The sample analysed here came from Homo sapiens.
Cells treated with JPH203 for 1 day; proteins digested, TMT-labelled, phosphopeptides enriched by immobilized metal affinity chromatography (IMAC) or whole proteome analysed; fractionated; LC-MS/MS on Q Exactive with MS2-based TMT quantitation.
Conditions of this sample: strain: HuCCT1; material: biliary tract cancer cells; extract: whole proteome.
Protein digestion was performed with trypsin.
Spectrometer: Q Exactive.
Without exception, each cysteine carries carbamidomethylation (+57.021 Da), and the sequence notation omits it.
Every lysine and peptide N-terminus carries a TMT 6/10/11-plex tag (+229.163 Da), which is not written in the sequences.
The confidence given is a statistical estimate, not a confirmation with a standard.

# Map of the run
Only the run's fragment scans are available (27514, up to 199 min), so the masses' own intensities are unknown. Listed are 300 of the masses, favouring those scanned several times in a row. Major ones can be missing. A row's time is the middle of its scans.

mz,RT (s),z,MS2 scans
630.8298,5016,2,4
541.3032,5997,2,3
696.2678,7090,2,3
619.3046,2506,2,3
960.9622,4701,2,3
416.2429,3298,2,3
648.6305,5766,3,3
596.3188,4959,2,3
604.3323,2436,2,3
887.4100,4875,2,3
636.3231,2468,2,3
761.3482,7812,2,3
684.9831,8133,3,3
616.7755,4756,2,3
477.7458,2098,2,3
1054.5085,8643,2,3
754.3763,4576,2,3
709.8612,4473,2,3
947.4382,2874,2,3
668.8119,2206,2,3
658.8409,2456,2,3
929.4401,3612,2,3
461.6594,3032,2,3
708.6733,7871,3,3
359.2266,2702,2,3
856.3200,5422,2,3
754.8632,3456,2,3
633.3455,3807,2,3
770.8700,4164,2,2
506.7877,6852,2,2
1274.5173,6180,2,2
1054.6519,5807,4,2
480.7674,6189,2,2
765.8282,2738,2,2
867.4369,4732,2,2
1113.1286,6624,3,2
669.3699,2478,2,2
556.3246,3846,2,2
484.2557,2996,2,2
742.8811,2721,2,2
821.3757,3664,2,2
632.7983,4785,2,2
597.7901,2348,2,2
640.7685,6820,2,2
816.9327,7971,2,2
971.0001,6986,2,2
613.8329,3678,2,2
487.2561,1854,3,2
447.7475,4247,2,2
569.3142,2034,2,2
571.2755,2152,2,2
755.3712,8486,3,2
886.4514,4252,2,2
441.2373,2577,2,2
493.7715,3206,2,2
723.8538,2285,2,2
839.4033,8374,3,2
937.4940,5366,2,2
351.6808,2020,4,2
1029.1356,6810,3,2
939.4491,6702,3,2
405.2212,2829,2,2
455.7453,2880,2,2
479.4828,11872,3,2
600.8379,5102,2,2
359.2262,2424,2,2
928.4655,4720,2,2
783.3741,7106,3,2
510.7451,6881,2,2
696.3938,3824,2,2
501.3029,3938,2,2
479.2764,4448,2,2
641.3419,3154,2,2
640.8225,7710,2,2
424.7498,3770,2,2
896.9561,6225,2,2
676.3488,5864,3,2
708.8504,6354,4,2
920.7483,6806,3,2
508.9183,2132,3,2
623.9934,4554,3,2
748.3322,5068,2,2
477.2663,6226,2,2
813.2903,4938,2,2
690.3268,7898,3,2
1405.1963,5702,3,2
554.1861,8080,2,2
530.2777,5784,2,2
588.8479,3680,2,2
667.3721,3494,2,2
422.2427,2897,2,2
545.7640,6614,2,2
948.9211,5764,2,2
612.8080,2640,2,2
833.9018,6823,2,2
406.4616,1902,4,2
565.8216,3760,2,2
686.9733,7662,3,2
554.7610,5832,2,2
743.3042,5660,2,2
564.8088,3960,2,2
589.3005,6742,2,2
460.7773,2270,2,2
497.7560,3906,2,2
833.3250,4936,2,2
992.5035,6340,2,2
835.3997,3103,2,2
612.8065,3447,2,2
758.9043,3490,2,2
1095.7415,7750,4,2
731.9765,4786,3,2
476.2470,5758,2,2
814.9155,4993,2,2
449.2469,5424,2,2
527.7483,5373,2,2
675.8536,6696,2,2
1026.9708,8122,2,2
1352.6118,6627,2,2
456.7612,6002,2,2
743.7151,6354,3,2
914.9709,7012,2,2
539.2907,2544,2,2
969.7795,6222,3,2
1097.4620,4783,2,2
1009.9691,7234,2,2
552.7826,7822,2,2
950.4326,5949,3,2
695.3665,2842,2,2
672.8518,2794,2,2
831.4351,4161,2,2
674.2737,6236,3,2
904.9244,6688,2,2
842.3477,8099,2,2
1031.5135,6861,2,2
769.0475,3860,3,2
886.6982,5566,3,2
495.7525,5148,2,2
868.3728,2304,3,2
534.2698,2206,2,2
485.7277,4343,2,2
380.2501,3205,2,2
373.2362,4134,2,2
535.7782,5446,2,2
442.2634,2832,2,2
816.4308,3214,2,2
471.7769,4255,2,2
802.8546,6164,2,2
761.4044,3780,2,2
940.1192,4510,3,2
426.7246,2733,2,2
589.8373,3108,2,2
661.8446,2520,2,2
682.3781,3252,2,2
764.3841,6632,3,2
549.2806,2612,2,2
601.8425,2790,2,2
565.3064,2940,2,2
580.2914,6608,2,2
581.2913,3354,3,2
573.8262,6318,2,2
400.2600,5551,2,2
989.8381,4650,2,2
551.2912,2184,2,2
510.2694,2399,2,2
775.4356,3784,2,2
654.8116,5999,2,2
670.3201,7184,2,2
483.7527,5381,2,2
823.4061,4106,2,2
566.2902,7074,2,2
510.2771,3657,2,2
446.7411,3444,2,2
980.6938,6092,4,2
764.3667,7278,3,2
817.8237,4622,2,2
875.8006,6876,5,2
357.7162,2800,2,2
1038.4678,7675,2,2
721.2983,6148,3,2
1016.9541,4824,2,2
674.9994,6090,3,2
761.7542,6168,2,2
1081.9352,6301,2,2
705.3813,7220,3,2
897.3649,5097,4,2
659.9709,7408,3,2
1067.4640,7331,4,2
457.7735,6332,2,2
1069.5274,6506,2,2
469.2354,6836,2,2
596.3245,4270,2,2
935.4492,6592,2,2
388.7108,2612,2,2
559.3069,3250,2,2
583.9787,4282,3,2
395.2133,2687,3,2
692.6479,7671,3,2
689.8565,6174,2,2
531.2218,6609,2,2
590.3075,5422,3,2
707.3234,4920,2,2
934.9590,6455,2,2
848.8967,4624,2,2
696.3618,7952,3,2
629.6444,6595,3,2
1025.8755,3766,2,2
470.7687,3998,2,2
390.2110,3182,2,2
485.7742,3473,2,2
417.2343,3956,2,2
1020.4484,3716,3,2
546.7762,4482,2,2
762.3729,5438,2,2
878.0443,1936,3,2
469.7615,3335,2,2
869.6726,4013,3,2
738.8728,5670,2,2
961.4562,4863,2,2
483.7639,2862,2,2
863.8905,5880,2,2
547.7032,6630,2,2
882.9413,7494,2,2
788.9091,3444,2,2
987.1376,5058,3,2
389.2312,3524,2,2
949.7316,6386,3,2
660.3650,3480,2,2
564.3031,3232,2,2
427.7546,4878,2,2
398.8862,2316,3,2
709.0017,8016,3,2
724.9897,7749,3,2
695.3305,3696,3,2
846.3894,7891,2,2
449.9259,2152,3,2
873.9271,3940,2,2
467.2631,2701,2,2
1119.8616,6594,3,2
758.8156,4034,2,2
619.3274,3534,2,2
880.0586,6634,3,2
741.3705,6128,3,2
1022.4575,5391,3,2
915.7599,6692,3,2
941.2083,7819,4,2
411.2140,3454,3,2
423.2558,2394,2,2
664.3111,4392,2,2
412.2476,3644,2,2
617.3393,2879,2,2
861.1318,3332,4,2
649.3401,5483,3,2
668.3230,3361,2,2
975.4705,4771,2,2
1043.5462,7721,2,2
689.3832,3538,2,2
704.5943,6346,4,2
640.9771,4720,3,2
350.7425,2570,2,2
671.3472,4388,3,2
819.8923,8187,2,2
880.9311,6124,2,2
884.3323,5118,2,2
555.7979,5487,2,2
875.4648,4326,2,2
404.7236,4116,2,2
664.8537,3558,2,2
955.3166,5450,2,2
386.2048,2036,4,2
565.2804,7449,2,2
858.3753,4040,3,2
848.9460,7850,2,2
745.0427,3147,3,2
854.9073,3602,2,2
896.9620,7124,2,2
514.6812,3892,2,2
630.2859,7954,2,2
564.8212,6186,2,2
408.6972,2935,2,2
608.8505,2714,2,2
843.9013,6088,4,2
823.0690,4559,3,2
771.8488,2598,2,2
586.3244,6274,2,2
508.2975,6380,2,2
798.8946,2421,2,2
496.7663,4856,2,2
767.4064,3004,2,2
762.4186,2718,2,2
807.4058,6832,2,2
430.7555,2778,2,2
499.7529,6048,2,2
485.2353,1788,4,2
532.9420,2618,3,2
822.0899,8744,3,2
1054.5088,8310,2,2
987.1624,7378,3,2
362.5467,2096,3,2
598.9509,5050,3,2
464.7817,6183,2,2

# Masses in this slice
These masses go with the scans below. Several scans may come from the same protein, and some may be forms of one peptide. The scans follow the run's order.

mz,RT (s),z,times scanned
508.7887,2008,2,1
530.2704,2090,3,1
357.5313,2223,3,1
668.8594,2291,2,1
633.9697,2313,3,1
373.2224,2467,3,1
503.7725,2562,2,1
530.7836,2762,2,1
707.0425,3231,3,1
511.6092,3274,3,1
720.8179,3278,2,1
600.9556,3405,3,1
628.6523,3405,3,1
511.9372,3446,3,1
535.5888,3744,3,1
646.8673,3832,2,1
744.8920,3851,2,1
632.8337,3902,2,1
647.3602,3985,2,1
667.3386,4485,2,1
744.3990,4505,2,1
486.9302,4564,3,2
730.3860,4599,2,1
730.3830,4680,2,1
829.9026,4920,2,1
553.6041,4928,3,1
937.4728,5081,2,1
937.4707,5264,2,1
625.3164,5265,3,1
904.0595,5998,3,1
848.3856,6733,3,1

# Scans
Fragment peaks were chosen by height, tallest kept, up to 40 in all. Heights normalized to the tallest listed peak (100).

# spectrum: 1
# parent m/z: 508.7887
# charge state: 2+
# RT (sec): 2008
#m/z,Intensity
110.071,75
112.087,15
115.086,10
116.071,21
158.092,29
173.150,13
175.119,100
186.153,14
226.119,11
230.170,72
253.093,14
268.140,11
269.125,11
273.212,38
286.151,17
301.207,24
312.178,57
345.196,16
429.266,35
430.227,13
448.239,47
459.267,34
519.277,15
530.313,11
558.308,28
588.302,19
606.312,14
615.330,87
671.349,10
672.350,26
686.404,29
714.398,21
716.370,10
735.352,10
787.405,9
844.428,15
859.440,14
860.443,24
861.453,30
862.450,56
Fragment matches:
112.087  immonium R-NH3
158.092  y1-NH3
175.119  y1
230.170  tag ion
273.212  a1
286.151  y2-NH3
301.207  b1
429.266  b2
459.267  y4
530.313  a3
558.308  b3
615.330  b4
686.404  a5
714.398  b5
716.370  y6
Best match: AQQ(deam)GVQR
Certainty: secure, 99%
Alternatives: -
Source protein: Mitotic interactor and substrate of PLK1 (MISP, Q8IVT2)

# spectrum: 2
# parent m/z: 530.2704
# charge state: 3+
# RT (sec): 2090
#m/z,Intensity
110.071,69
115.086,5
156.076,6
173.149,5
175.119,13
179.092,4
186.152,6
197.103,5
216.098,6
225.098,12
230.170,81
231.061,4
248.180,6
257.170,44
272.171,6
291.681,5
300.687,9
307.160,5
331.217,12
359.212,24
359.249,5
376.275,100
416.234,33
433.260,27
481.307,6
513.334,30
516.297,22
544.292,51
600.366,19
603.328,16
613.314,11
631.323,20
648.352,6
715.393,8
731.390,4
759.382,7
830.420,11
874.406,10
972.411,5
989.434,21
Fragment matches:
110.071  immonium H
197.103  internal SH-CO
216.098  internal QS
225.098  internal SH
230.170  tag ion
231.061  internal DD
257.170  y2^2
291.681  y3-H2O^2
300.687  y3^2
331.217  a1
359.212  b1
359.249  y1-NH3
376.275  y1
416.234  b2
513.334  y2
516.297  a3
544.292  b3
600.366  y3
603.328  a4
613.314  b4-H2O
631.323  b4
715.393  y4
731.390  a5
759.382  b5
830.420  y5
874.406  b6
972.411  b7-NH3
989.434  b7
Best match: EGQSQDDSHK
Certainty: secure, 99%
Alternatives: -
Source protein: rRNA N(6)-adenosine-methyltransferase ZCCHC4 (ZCCHC4, Q9H5U6)

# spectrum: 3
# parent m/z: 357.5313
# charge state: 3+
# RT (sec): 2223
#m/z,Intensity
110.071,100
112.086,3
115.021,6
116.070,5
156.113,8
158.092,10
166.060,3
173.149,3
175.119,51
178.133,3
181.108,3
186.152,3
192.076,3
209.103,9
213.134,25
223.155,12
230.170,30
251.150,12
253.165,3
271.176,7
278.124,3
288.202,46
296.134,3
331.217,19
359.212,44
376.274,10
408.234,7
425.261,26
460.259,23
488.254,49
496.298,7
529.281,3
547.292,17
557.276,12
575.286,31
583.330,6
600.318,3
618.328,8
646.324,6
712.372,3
Fragment matches:
110.071  immonium H
112.086  immonium R-NH3
158.092  y1-NH3
175.119  y1
181.108  internal AH-CO
209.103  internal AH
213.134  y3^2
223.155  internal HL-CO
230.170  tag ion
251.150  internal HL
271.176  y2-NH3
278.124  internal SAH-H2O
288.202  y2
296.134  internal SAH
331.217  a1
359.212  b1
408.234  y3-NH3
425.261  y3
460.259  a2
488.254  b2
496.298  y4
547.292  a3
557.276  b3-H2O
575.286  b3
583.330  y5
618.328  a4
646.324  b4
712.372  y6
Best match: EESAHLR
Certainty: secure, 99%
Alternatives: -
Source protein: Mitotic spindle assembly checkpoint protein MAD1 (MAD1L1, Q9Y6D9)

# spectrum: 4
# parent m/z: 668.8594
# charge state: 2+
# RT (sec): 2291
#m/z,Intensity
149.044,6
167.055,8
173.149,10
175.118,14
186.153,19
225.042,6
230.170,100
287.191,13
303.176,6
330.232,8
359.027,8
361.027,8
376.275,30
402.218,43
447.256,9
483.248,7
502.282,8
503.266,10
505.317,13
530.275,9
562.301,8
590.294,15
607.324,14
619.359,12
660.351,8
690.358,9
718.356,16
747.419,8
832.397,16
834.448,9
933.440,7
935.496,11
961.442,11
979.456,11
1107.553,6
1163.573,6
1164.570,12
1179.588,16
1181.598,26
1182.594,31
Fragment matches:
230.170  tag ion
287.191  b1
376.275  y1
402.218  b2
503.266  b3
505.317  y2
562.301  a4
590.294  b4
619.359  y3
660.351  precursor-NH3^2
690.358  a5
718.356  b5
747.419  y4
832.397  b6
834.448  y5
933.440  a7
935.496  y6
961.442  b7
Best match: GDTSQNEK
Certainty: secure, 99%
Alternatives: -
Source protein: InaD-like protein (PATJ, Q8NI35)

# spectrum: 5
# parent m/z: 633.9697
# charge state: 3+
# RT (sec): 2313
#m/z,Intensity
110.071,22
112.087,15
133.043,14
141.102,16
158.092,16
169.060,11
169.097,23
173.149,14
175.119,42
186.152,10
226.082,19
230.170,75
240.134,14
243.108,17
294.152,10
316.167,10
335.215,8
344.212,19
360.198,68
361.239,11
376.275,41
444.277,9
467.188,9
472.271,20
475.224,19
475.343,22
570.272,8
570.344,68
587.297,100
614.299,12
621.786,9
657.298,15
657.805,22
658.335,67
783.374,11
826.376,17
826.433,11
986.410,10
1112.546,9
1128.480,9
Fragment matches:
112.087  immonium R-NH3
133.043  immonium C(cam)
141.102  internal AP-CO
158.092  y1-NH3
169.097  internal AP
175.119  y1
230.170  tag ion
240.134  internal APA
316.167  y5^2
344.212  b1
360.198  y3
444.277  a2
472.271  b2
475.224  y4
570.272  b3-NH3
587.297  b3
614.299  y5-NH3
621.786  y11^2
657.298  y12^2
657.805  y12^2 M+1
658.335  b4
826.376  y7-NH3
986.410  y8-NH3
1128.480  y10-NH3
Best match: NQDAPAACPDRDQGR
Certainty: secure, 99%
Alternatives: -
Source protein: Beta/gamma crystallin domain-containing protein 2 (CRYBG2, Q8N1P7)

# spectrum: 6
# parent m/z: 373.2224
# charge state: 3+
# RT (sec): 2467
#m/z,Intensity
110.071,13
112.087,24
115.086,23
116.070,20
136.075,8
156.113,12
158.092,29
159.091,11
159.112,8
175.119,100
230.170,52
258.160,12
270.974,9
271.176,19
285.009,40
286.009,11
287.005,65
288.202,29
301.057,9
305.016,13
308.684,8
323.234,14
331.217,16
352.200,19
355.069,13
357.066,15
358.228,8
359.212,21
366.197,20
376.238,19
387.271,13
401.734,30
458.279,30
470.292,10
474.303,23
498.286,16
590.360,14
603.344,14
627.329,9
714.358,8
Fragment matches:
112.087  immonium R-NH3
158.092  y1-NH3
175.119  y1
230.170  tag ion
258.160  b2^2
271.176  y2-NH3
288.202  y2
331.217  a1
359.212  b1
366.197  b4^2
387.271  y3
474.303  y4
498.286  b2-NH3
603.344  y5
627.329  b3-NH3
714.358  b4-NH3
Best match: ERESVLR
Certainty: secure, 99%
Alternatives: -
Source protein: Mitotic interactor and substrate of PLK1 (MISP, Q8IVT2) (or a close relative)

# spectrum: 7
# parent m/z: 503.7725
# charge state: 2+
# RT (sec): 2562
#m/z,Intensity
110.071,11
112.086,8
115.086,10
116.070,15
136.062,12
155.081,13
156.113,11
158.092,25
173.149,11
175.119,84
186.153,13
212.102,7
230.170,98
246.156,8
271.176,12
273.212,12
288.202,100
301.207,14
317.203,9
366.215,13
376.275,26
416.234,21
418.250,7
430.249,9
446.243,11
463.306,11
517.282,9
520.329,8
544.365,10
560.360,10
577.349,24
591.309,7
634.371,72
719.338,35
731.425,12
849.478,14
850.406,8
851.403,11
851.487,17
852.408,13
Fragment matches:
112.086  immonium R-NH3
158.092  y1-NH3
175.119  y1
230.170  tag ion
271.176  y2-NH3
273.212  a1
288.202  y2
301.207  b1
416.234  b2
591.309  y5
719.338  b5
Best match: ADSTDIR
Certainty: uncertain, 40%
Alternatives: -
Source protein: Lysine-specific demethylase 3B (KDM3B, Q7LBC6) (or a close relative), if the peptide is right

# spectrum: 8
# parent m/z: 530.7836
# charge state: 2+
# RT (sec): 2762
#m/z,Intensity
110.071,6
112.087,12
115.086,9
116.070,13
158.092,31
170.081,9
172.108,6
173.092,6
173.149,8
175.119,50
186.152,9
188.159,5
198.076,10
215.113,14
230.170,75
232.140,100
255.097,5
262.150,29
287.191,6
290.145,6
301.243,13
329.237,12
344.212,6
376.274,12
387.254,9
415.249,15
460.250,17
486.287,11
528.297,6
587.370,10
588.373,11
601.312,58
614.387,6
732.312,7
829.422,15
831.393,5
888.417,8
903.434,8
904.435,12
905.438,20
Fragment matches:
112.087  immonium R-NH3
158.092  y1-NH3
175.119  y1
215.113  y2-NH3
230.170  tag ion
232.140  y2
287.191  b1
344.212  b2
387.254  a3
415.249  b3
460.250  y4
486.287  b4
601.312  b5
829.422  b7
Best match: GGAADLDGR
Certainty: secure, 99%
Alternatives: -
Source protein: InaD-like protein (PATJ, Q8NI35)

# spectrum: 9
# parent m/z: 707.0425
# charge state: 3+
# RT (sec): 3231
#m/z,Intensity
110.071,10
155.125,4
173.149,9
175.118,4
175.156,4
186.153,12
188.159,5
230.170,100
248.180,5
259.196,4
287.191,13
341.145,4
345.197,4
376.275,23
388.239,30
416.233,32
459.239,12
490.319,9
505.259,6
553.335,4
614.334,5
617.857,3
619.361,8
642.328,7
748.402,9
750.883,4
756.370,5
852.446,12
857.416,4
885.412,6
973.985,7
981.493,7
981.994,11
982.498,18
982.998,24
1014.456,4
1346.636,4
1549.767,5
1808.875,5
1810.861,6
Fragment matches:
230.170  tag ion
259.196  a1
287.191  b1
341.145  internal PEN
376.275  y1
388.239  a2
416.233  b2
490.319  y2
553.335  y5^2
614.334  a4
617.857  y6^2
619.361  y3
642.328  b4
748.402  y4
750.883  b9^2
756.370  b5
852.446  y10^2
857.416  a6
885.412  b6
1014.456  b7
Best match: GEPENEEKEENK
Certainty: secure, 99%
Alternatives: -
Source protein: Heterochromatin protein 1-binding protein 3 (HP1BP3, Q5SSJ5)

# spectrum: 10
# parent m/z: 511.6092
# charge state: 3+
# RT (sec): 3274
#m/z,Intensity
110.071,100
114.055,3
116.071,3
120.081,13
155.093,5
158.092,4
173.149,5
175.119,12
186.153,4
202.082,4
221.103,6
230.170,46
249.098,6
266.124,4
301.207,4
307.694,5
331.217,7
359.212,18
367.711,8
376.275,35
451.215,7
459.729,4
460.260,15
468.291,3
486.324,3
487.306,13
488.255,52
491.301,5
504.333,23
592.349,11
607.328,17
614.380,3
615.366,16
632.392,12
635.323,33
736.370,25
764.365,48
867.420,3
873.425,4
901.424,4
Fragment matches:
110.071  immonium H
120.081  immonium F
230.170  tag ion
266.124  internal HQ
331.217  a1
359.212  b1
376.275  y1
451.215  b5^2
460.260  a2
486.324  y2-H2O
487.306  y2-NH3
488.255  b2
504.333  y2
607.328  a3
614.380  y3-H2O
615.366  y3-NH3
632.392  y3
635.323  b3
736.370  a4
764.365  b4
873.425  a5
901.424  b5
Best match: EEFEHQQK
Certainty: secure, 99%
Alternatives: -
Source protein: Heat shock cognate 71 kDa protein (HSPA8, P11142)

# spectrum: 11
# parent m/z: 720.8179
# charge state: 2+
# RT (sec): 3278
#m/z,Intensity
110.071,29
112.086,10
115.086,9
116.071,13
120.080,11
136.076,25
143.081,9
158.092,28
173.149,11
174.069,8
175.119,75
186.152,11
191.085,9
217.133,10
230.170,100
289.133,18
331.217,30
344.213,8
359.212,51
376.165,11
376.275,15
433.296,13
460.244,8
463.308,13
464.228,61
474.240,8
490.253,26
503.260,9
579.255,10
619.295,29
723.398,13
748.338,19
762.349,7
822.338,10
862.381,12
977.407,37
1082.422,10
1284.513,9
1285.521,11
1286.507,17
Fragment matches:
112.086  immonium R-NH3
158.092  y1-NH3
175.119  y1
230.170  tag ion
289.133  y2-NH3
331.217  a1
359.212  b1
376.165  y3-NH3
464.228  y4
490.253  b2
579.255  y5
619.295  b3
748.338  b4
822.338  y7
862.381  b5
977.407  b6
1082.422  y9
Best match: EMQ(deam)ENDASMR
Certainty: secure, 99%
Alternatives: -
Source protein: Cytochrome b-c1 complex subunit 1, mitochondrial (UQCRC1, P31930)

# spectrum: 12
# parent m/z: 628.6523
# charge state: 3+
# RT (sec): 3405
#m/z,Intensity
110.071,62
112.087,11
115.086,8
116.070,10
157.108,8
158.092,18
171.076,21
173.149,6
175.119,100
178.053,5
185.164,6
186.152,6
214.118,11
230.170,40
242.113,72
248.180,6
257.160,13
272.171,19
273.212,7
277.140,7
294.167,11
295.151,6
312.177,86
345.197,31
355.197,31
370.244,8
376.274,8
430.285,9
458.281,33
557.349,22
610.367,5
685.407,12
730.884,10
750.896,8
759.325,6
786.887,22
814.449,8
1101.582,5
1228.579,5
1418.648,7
Fragment matches:
110.071  immonium H
112.087  immonium R-NH3
157.108  y1-H2O
158.092  y1-NH3
175.119  y1
230.170  tag ion
294.167  y2-H2O
295.151  y2-NH3
312.177  y2
345.197  b1
430.285  a2
458.281  b2
557.349  b3
685.407  b4
786.887  b11^2
814.449  b5
Best match: DIVQETQREEDHR
Certainty: secure, 99%
Alternatives: -
Source protein: Mitotic interactor and substrate of PLK1 (MISP, Q8IVT2)

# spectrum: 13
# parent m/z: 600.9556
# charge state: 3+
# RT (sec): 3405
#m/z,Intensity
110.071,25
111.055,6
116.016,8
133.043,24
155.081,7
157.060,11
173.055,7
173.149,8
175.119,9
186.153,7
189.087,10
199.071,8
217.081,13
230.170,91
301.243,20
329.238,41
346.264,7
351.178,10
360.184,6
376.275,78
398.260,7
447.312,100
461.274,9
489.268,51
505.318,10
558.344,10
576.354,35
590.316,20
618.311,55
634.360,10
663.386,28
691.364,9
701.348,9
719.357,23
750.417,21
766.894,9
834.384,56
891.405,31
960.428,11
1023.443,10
Fragment matches:
133.043  immonium C(cam)
173.055  internal DG
189.087  internal TD-CO
199.071  internal TD-H2O
217.081  internal TD
230.170  tag ion
301.243  a1
329.238  b1
376.275  y1
447.312  y2
461.274  a2
489.268  b2
558.344  y3-H2O
576.354  y3
590.316  a3
618.311  b3
663.386  y4
691.364  a4
701.348  b4-H2O
719.357  b4
750.417  y5
834.384  b5
891.405  b6
Best match: VCETDGCSSEAK
Certainty: secure, 99%
Alternatives: -
Source protein: Methionine aminopeptidase 1 (METAP1, P53582)

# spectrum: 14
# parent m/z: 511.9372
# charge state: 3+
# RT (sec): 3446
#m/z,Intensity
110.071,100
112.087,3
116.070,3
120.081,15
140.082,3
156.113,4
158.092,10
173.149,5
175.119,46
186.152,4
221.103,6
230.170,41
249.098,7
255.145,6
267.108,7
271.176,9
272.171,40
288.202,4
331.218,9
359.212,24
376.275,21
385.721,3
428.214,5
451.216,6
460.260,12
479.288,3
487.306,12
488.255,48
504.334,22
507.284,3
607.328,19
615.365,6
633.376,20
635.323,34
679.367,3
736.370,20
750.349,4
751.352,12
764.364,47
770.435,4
Relative to scan 10, this peptide measures about 0.98 Da heavier. The peaks in common include scan 10's b1, b2, b3, b4, b5^2, y1 and y2. Shifted by that mass: scan 10's y3 to 633.376.
Fragment matches:
110.071  immonium H
120.081  immonium F
230.170  tag ion
249.098  internal EH-H2O
267.108  internal EH
331.218  a1
359.212  b1
376.275  y1
385.721  y4^2
451.216  b5^2
460.260  a2
487.306  y2-NH3
488.255  b2
504.334  y2
607.328  a3
615.365  y3-H2O
633.376  y3
635.323  b3
736.370  a4
764.364  b4
770.435  y4
Best match: EEFEHQ(deam)QK
Certainty: secure, 99%
Alternatives: -
Source protein: Heat shock cognate 71 kDa protein (HSPA8, P11142)

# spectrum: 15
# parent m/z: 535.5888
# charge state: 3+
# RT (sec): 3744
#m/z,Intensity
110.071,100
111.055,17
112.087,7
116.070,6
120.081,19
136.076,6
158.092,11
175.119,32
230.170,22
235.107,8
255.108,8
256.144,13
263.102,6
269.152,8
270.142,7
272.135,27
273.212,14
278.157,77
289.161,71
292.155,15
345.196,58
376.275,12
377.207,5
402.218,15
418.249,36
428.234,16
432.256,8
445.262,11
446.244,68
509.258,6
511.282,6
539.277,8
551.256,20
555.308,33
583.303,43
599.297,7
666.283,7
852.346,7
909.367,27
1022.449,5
Fragment matches:
110.071  immonium H
112.087  immonium R-NH3
120.081  immonium F
158.092  y1-NH3
175.119  y1
230.170  tag ion
235.107  internal DF-CO
263.102  internal DF
272.135  y2-NH3
289.161  y2
292.155  b3^2
345.196  b1
377.207  b5^2
418.249  a2
428.234  b2-H2O
446.244  b2
551.256  y4
555.308  a3
583.303  b3
666.283  y5
852.346  y7
909.367  y8
1022.449  y9
Best match: DTHLGGEDFDNR
Certainty: secure, 99%
Alternatives: -
Source protein: Heat shock cognate 71 kDa protein (HSPA8, P11142) (or a close relative)

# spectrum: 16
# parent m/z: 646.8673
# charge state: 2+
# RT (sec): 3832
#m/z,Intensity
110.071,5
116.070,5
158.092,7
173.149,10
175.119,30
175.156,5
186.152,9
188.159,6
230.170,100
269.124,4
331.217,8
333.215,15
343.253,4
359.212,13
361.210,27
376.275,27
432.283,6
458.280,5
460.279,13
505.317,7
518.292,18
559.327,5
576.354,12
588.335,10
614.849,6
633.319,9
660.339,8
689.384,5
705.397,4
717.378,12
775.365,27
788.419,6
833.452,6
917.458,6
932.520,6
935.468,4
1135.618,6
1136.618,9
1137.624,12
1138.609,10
Fragment matches:
230.170  tag ion
333.215  a1
361.210  b1
376.275  y1
432.283  a2
460.279  b2
505.317  y2
559.327  y3-NH3
576.354  y3
588.335  b3
689.384  a4
705.397  y4
717.378  b4
788.419  b5
833.452  y5
917.458  b6
932.520  y6
Best match: MVQEAEK
Certainty: secure, 99%
Alternatives: -
Source protein: Heat shock cognate 71 kDa protein (HSPA8, P11142) (or a close relative)

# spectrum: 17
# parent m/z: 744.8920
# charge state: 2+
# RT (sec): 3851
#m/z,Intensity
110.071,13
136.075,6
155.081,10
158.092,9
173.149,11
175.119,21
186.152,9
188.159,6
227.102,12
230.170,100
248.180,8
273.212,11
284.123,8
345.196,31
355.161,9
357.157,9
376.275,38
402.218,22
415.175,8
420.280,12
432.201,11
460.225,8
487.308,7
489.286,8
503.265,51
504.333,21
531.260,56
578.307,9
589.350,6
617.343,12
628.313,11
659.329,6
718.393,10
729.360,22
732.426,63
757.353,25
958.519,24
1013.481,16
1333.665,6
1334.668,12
Fragment matches:
227.102  internal EP
230.170  tag ion
284.123  internal GEP
345.196  b1
357.157  internal PMQ
376.275  y1
402.218  b2
487.308  y2-NH3
503.265  a3
504.333  y2
531.260  b3
628.313  b4
729.360  a5
732.426  y4
757.353  b5
958.519  y6
Best match: DGEPEPMQK
Certainty: secure, 99%
Alternatives: -
Source protein: Retinoblastoma-binding protein 5 (RBBP5, Q15291)

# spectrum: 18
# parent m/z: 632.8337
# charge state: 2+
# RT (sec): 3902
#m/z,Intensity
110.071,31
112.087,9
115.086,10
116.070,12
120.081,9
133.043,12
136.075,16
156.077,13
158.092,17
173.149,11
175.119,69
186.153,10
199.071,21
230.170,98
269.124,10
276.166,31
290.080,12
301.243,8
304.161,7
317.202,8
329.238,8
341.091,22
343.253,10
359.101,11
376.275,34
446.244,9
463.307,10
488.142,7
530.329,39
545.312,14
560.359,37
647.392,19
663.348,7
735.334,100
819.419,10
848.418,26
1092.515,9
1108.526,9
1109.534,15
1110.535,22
Fragment matches:
112.087  immonium R-NH3
158.092  y1-NH3
175.119  y1
230.170  tag ion
304.161  y2
317.202  b1
446.244  b2
530.329  y4
735.334  b5
819.419  y7
848.418  b6
Best match: SQ(deam)SSDLLER
Certainty: secure, 99%
Alternatives: -
Source protein: Mitotic interactor and substrate of PLK1 (MISP, Q8IVT2)

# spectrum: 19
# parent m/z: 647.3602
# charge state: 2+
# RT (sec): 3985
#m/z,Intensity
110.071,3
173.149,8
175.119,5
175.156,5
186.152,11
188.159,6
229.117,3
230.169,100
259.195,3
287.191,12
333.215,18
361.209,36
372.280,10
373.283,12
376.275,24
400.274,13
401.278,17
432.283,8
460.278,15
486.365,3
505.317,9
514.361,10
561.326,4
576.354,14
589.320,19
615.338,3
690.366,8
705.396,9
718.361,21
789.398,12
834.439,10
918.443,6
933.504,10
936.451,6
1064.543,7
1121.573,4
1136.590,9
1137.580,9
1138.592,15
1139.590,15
Relative to scan 16, this peptide measures about 0.99 Da heavier. Recurring here: that scan's b1, b2, y1, y2, y3 and y4. Moved by the same mass: that scan's b3 to 589.320, b4 to 718.361, b5 to 789.398, b6 to 918.443, y5 to 834.439.
Fragment matches:
229.117  internal VQ(deam)
230.169  tag ion
333.215  a1
361.209  b1
376.275  y1
432.283  a2
460.278  b2
505.317  y2
561.326  a3
576.354  y3
589.320  b3
690.366  a4
705.396  y4
718.361  b4
789.398  b5
834.439  y5
918.443  b6
933.504  y6
Best match: MVQ(deam)EAEK
Certainty: secure, 99%
Alternatives: -
Source protein: Heat shock cognate 71 kDa protein (HSPA8, P11142) (or a close relative)

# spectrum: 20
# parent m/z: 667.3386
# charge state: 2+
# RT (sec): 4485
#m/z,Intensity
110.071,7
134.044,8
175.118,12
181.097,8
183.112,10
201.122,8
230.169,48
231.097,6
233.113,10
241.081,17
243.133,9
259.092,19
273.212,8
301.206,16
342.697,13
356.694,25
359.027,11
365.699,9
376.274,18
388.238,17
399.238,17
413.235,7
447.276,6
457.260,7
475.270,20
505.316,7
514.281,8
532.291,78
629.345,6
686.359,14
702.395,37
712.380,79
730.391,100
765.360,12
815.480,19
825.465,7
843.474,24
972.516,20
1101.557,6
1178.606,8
Fragment matches:
134.044  y1
230.169  tag ion
231.097  internal EE-CO
233.113  y2
241.081  internal EE-H2O
243.133  internal IE
259.092  internal EE
273.212  a1
301.206  b1
388.238  b2
447.276  a3
457.260  b3-H2O
475.270  b3
514.281  b4-H2O
532.291  b4
629.345  b5
702.395  a6
712.380  b6-H2O
730.391  b6
815.480  a7
825.465  b7-H2O
843.474  b7
972.516  b8
1101.557  b9
Best match: ASSGPTIEEVD
Certainty: secure, 99%
Alternatives: -
Source protein: Heat shock cognate 71 kDa protein (HSPA8, P11142)

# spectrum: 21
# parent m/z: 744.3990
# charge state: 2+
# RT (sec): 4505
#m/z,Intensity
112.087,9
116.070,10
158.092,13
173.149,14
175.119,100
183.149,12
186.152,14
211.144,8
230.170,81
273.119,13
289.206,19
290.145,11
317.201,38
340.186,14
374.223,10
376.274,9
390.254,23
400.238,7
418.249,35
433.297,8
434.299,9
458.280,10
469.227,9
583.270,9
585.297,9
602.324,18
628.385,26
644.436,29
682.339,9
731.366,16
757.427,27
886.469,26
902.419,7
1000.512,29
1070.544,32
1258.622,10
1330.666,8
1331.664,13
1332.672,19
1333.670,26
Fragment matches:
112.087  immonium R-NH3
158.092  y1-NH3
175.119  y1
183.149  internal PL-CO
211.144  internal PL
230.170  tag ion
273.119  y2-NH3
289.206  a1
290.145  y2
317.201  b1
340.186  internal PLE
390.254  a2
400.238  b2-H2O
418.249  b2
469.227  internal PLEE
583.270  internal PLEEN
585.297  y5-NH3
602.324  y5
628.385  b4
682.339  internal PLEENV
731.366  y6
757.427  b5
886.469  b6
1000.512  b7
1070.544  y9
Best match: STPLEENVVDR
Certainty: secure, 99%
Alternatives: -
Source protein: Mitotic interactor and substrate of PLK1 (MISP, Q8IVT2)

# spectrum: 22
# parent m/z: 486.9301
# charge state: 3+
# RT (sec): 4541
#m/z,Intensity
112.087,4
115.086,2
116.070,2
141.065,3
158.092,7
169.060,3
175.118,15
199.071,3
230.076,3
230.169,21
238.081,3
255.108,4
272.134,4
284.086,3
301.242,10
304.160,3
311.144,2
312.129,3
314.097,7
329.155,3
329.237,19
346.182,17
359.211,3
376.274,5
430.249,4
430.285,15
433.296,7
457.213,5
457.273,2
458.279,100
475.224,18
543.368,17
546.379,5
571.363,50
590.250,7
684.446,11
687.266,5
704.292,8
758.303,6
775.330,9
Fragment matches:
112.087  immonium R-NH3
158.092  y1-NH3
175.118  y1
230.076  internal ND
230.169  tag ion
272.134  y2-NH3
301.242  a1
329.155  y3-NH3
329.237  b1
346.182  y3
430.285  a2
457.213  y4-H2O
458.279  b2
475.224  y4
543.368  a3
571.363  b3
590.250  y5
684.446  b4
687.266  y6-NH3
704.292  y6
758.303  y7-NH3
775.330  y7
Best match: VEIIANDQ(deam)GNR
Certainty: favoured, 65%
Alternatives: VEILANDQ(deam)GNR (outside chance, 35%)
These differ only by I and L, which have the same mass.
Source protein: Heat shock cognate 71 kDa protein (HSPA8, P11142) (or a close relative)

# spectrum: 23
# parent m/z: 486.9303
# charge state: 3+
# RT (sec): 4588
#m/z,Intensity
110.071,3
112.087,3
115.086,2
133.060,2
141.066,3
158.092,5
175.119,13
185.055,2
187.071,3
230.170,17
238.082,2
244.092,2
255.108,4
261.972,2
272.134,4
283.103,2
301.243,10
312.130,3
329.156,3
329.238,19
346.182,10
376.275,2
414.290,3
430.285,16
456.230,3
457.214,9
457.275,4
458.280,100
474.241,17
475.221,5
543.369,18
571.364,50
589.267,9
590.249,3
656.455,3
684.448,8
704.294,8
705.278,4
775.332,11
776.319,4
Fragment matches:
112.087  immonium R-NH3
158.092  y1-NH3
175.119  y1
187.071  internal AN(deam)
230.170  tag ion
244.092  internal DQ
272.134  y2-NH3
301.243  a1
329.156  y3-NH3
329.238  b1
346.182  y3
430.285  a2
456.230  y4-H2O
457.214  y4-NH3
458.280  b2
474.241  y4
543.369  a3
571.364  b3
589.267  y5
656.455  a4
684.448  b4
704.294  y6
775.332  y7
Best match: VEIIAN(deam)DQGNR
Certainty: probable, 90%
Alternatives: -
Source protein: Heat shock cognate 71 kDa protein (HSPA8, P11142) (or a close relative)

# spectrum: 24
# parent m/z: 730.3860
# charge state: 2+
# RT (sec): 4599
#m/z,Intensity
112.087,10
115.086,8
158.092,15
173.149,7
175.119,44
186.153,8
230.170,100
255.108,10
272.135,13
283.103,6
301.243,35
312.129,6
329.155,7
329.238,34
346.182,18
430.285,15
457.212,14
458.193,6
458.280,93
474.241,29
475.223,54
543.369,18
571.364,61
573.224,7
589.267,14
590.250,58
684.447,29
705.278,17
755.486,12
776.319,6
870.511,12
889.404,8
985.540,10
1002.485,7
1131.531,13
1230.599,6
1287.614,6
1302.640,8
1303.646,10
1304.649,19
Compared with scan 23, this peptide measures about 0.99 Da heavier. The peaks in common include that scan's b1, b2, b3, b4, y1 and y3. Shifted by that mass: that scan's y4 to 475.223, y5 to 590.250, y6 to 705.278, y7 to 776.319.
Fragment matches:
112.087  immonium R-NH3
158.092  y1-NH3
175.119  y1
230.170  tag ion
272.135  y2-NH3
301.243  a1
329.155  y3-NH3
329.238  b1
346.182  y3
430.285  a2
457.212  y4-H2O
458.193  y4-NH3
458.280  b2
475.223  y4
543.369  a3
571.364  b3
573.224  y5-NH3
590.250  y5
684.447  b4
705.278  y6
755.486  b5
776.319  y7
870.511  b6
889.404  y8
985.540  b7
1002.485  y9
1131.531  y10
Best match: VEIIAN(deam)DQ(deam)GNR
Certainty: favoured, 65%
Alternatives: VEILAN(deam)DQ(deam)GNR (outside chance, 30%)
These differ only by I and L, which have the same mass.
Source protein: Heat shock cognate 71 kDa protein (HSPA8, P11142) (or a close relative)

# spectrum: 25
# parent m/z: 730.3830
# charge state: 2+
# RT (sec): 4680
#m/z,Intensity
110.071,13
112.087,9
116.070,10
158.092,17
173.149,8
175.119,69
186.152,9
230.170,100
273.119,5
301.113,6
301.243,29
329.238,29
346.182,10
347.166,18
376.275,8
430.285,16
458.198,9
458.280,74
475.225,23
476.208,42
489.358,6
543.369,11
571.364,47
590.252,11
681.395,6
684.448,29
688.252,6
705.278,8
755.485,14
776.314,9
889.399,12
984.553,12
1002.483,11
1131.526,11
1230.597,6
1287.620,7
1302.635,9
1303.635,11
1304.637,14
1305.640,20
Relative to scan 23, this peptide measures about 0.98 Da heavier. Shared peaks include that scan's b1, b2, b3, b4 and y1. Moved by the same mass: scan 23's y3 to 347.166, y6 to 705.278, y7 to 776.314.
Fragment matches:
112.087  immonium R-NH3
158.092  y1-NH3
175.119  y1
230.170  tag ion
273.119  y2-NH3
301.113  internal AND
301.243  a1
329.238  b1
347.166  y3
430.285  a2
458.198  y4-H2O
458.280  b2
476.208  y4
543.369  a3
571.364  b3
684.448  b4
688.252  y6-NH3
705.278  y6
755.485  b5
776.314  y7
889.399  y8
984.553  b7
1002.483  y9
1131.526  y10
Best match: VEIIANDQ(deam)GN(deam)R
Certainty: uncertain, 60%
Alternatives: VEILANDQ(deam)GN(deam)R (outside chance, 30%); VEIIAN(deam)DQGN(deam)R (outside chance, 5%)
Source protein: Heat shock cognate 71 kDa protein (HSPA8, P11142) (or a close relative)

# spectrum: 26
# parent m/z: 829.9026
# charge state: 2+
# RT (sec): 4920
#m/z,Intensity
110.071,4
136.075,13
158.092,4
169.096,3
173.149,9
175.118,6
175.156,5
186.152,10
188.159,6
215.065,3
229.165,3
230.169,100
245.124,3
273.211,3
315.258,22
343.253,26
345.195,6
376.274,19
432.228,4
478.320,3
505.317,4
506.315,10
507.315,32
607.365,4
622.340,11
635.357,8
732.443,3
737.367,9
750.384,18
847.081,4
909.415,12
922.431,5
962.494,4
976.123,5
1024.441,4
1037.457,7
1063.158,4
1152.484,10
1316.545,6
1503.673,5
Fragment matches:
136.075  immonium Y
230.169  tag ion
315.258  a1
343.253  b1
376.274  y1
478.320  a2
506.315  b2
507.315  y2
607.365  a3
622.340  y3
635.357  b3
737.367  y4
750.384  b4
909.415  y6
922.431  b6
1024.441  y7
1037.457  b7
1152.484  b8
1316.545  y9
Best match: IYEDGDDDMK
Certainty: secure, 99%
Alternatives: -
Source protein: Calcyclin-binding protein (CACYBP, Q9HB71)

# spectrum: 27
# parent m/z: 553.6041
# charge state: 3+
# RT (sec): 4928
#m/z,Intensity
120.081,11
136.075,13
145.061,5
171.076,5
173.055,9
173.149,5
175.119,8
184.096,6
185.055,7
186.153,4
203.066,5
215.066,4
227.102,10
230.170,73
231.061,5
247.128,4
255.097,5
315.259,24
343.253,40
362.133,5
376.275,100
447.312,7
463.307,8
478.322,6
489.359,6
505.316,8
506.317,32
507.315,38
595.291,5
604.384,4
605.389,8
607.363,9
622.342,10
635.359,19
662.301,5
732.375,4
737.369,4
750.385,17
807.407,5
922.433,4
The same neutral mass as scan 26, in a different charge state and at about the same time. Recurring here: that scan's b2, b3, b4, b6, y1, y2, y3 and y4.
Fragment matches:
136.075  immonium Y
145.061  internal DG-CO
173.055  internal DG
203.066  internal DD-CO
230.170  tag ion
231.061  internal DD
315.259  a1
343.253  b1
376.275  y1
478.322  a2
506.317  b2
507.315  y2
607.363  a3
622.342  y3
635.359  b3
732.375  b4-H2O
737.369  y4
750.385  b4
807.407  b5
922.433  b6
Best match: IYEDGDDDMK
Certainty: secure, 99%
Alternatives: -
Source protein: Calcyclin-binding protein (CACYBP, Q9HB71)

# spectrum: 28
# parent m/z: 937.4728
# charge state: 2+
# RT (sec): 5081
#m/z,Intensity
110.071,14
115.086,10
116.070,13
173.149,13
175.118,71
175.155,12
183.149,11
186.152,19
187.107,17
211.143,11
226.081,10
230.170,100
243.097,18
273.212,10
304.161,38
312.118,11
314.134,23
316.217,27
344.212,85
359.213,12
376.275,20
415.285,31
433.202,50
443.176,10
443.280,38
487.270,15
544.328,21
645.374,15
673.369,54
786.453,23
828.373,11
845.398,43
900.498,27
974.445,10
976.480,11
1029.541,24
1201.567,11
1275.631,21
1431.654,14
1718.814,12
Fragment matches:
175.118  y1
183.149  internal PL-CO
211.143  internal PL
230.170  tag ion
304.161  y2
316.217  a1
344.212  b1
415.285  a2
433.202  y3
443.280  b2
544.328  b3
645.374  a4
673.369  b4
786.453  b5
828.373  y7-NH3
845.398  y7
900.498  b6
974.445  y8
1029.541  b7
1201.567  y10
1431.654  y12
Best match: NVTELNEPLSN(deam)EER
Certainty: secure, 98%
Alternatives: -
Source protein: 14-3-3 protein gamma (YWHAG, P61981)

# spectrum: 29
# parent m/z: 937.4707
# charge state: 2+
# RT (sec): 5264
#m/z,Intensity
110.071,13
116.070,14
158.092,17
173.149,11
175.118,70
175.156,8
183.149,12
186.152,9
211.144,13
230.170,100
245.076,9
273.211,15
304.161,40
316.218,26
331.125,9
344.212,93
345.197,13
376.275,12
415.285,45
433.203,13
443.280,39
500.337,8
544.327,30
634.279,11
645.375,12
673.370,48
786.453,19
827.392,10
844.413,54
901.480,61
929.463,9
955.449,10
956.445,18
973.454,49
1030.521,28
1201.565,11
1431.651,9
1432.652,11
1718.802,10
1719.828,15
Same precursor as scan 28, but 3 min later. A modification may sit on another residue here, which would move the fragments between the two sites. Shared peaks include that scan's b3, b4, b5, y1, y2, y3, y10 and y12.
Fragment matches:
158.092  y1-NH3
175.118  y1
183.149  internal PL-CO
211.144  internal PL
230.170  tag ion
245.076  internal N(deam)E
304.161  y2
316.218  a1
331.125  internal SNE
344.212  b1
415.285  a2
433.203  y3
443.280  b2
544.327  b3
634.279  y5
645.375  a4
673.370  b4
786.453  b5
827.392  y7-NH3
844.413  y7
901.480  b6
955.449  y8-H2O
973.454  y8
1030.521  b7
1201.565  y10
1431.651  y12
1432.652  y12 M+1
Best match: NVTELN(deam)EPLSNEER
Certainty: secure, 99%
Alternatives: -
Source protein: 14-3-3 protein gamma (YWHAG, P61981)

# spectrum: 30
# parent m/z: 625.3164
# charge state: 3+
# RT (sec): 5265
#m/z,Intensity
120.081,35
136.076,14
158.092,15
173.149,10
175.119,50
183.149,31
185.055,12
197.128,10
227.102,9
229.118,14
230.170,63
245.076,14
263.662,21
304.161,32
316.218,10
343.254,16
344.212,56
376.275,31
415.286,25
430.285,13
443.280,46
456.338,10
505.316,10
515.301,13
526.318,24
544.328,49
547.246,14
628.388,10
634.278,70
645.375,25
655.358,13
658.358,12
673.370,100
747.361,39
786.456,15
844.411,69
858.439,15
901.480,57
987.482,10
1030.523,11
The same neutral mass as scan 29, at another charge and at about the same time. Recurring here: scan 29's b4, b5, b6, b7, y1, y2, y5 and y7.
Fragment matches:
158.092  y1-NH3
175.119  y1
227.102  internal EP
229.118  internal LN(deam)
230.170  tag ion
245.076  internal N(deam)E
304.161  y2
316.218  a1
344.212  b1
415.286  a2
443.280  b2
526.318  b3-H2O
544.328  b3
547.246  y4
634.278  y5
645.375  a4
655.358  b4-H2O
673.370  b4
747.361  y6
786.456  b5
844.411  y7
901.480  b6
1030.523  b7
Best match: NVTELN(deam)EPLSNEER
Certainty: secure, 99%
Alternatives: -
Source protein: 14-3-3 protein gamma (YWHAG, P61981)

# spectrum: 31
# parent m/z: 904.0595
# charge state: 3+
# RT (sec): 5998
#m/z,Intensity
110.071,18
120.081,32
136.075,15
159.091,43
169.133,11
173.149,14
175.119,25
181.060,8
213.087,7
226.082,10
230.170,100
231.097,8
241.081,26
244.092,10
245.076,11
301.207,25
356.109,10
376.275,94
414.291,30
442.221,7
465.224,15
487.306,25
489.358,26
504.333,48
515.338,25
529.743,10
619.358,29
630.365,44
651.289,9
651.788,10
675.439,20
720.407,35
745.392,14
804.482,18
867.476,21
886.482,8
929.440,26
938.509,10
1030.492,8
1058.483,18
Fragment matches:
120.081  immonium F
226.082  internal EN-H2O
230.170  tag ion
244.092  internal EN
245.076  internal DE
301.207  b1
376.275  y1
414.291  b2
487.306  y2-NH3
504.333  y2
515.338  b3
619.358  y3
630.365  b4
720.407  y4
745.392  b5
867.476  y5
929.440  b7-H3PO4
938.509  y6
1058.483  b8-H3PO4
Best match: ALTDDS(ph)DENEEEDAFTDQK
Certainty: secure, 99%
Alternatives: -
Source protein: InaD-like protein (PATJ, Q8NI35)

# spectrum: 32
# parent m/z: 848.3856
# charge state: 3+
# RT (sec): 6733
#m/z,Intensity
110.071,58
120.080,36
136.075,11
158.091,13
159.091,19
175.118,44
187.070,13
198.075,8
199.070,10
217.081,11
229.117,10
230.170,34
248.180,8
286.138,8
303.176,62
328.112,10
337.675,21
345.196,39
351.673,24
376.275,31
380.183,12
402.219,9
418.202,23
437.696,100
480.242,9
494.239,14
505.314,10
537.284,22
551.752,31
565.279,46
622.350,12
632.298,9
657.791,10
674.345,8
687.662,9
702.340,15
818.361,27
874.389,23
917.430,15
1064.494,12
Fragment matches:
110.071  immonium H
120.080  immonium F
136.075  immonium Y
158.091  y1-NH3
175.118  y1
187.070  internal GE
229.117  internal DL
230.170  tag ion
286.138  internal GDL
303.176  y3
345.196  b1
351.673  b4^2
380.183  b5^2
402.219  b2
418.202  y4
437.696  b6^2
494.239  b7^2
537.284  a3
551.752  b8^2
565.279  b3
632.298  y6
657.791  b10-H2O^2
674.345  a4
702.340  b4
818.361  y8
874.389  b6
917.430  y9
1064.494  y10
Best match: N(deam)GYHGDLN(deam)ETFFVGEVDDGAR
Certainty: secure, 98%
Alternatives: -
Source protein: Methionine aminopeptidase 1 (METAP1, P53582)

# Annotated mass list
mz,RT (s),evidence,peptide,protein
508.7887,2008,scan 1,AQQ(deam)GVQR,MISP
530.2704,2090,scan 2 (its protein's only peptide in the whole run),EGQSQDDSHK,ZCCHC4 (rests on one peptide)
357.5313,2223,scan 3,EESAHLR,MAD1L1
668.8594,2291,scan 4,GDTSQNEK,PATJ
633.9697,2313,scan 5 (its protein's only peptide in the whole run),NQDAPAACPDRDQGR,CRYBG2 (rests on one peptide)
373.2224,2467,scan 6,ERESVLR,MISP (or a close relative)
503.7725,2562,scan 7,ADSTDIR (only a guess),"KDM3B (or a close relative), if the peptide is right"
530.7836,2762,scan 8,GGAADLDGR,PATJ
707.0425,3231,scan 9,GEPENEEKEENK,HP1BP3
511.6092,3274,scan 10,EEFEHQQK,HSPA8
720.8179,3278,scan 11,EMQ(deam)ENDASMR,UQCRC1
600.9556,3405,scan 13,VCETDGCSSEAK,METAP1
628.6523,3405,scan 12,DIVQETQREEDHR,MISP
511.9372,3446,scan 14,EEFEHQ(deam)QK,HSPA8
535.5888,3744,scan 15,DTHLGGEDFDNR,HSPA8 (or a close relative)
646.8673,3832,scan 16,MVQEAEK,HSPA8 (or a close relative)
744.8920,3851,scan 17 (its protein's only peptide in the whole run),DGEPEPMQK,RBBP5 (rests on one peptide)
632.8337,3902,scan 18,SQ(deam)SSDLLER,MISP
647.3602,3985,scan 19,MVQ(deam)EAEK,HSPA8 (or a close relative)
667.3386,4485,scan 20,ASSGPTIEEVD,HSPA8
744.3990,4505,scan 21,STPLEENVVDR,MISP
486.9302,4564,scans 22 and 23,VEIIAN(deam)DQGNR,HSPA8 (or a close relative)
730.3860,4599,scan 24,VEIIAN(deam)DQ(deam)GNR (I or L uncertain),HSPA8 (or a close relative)
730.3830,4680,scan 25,VEIIANDQ(deam)GN(deam)R (site uncertain),HSPA8 (or a close relative)
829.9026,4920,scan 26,IYEDGDDDMK,CACYBP
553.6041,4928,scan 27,IYEDGDDDMK,CACYBP
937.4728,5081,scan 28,NVTELNEPLSN(deam)EER,YWHAG
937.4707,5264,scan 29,NVTELN(deam)EPLSNEER,YWHAG
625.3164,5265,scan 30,NVTELN(deam)EPLSNEER,YWHAG
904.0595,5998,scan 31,ALTDDS(ph)DENEEEDAFTDQK,PATJ
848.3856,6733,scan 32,N(deam)GYHGDLN(deam)ETFFVGEVDDGAR,METAP1

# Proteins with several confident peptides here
- Scans 1, 6, 12, 18 and 21: 5 peptides of Mitotic interactor and substrate of PLK1 (MISP, Q8IVT2). These scans cover residues 57-63, 178-188, 354-366 and 541-556 of its 679 residues. 1 of the peptides could also come from a close relative.
- Scans 4, 8 and 31: 3 peptides of InaD-like protein (PATJ, Q8NI35). These scans cover residues 27-34, 1207-1225 and 1565-1573 of its 1801 residues.
- Scans 10, 14, 15, 16, 19, 20, 22, 23, 24 and 25: 5 peptides of Heat shock cognate 71 kDa protein (HSPA8, P11142). These scans cover residues 26-36, 225-236, 518-524, 590-597 and 636-646 of its 646 residues. 3 of the peptides could also come from a close relative.
- Scans 13 and 32: 2 peptides of Methionine aminopeptidase 1 (METAP1, P53582). These scans cover residues 8-19 and 226-246 of its 386 residues.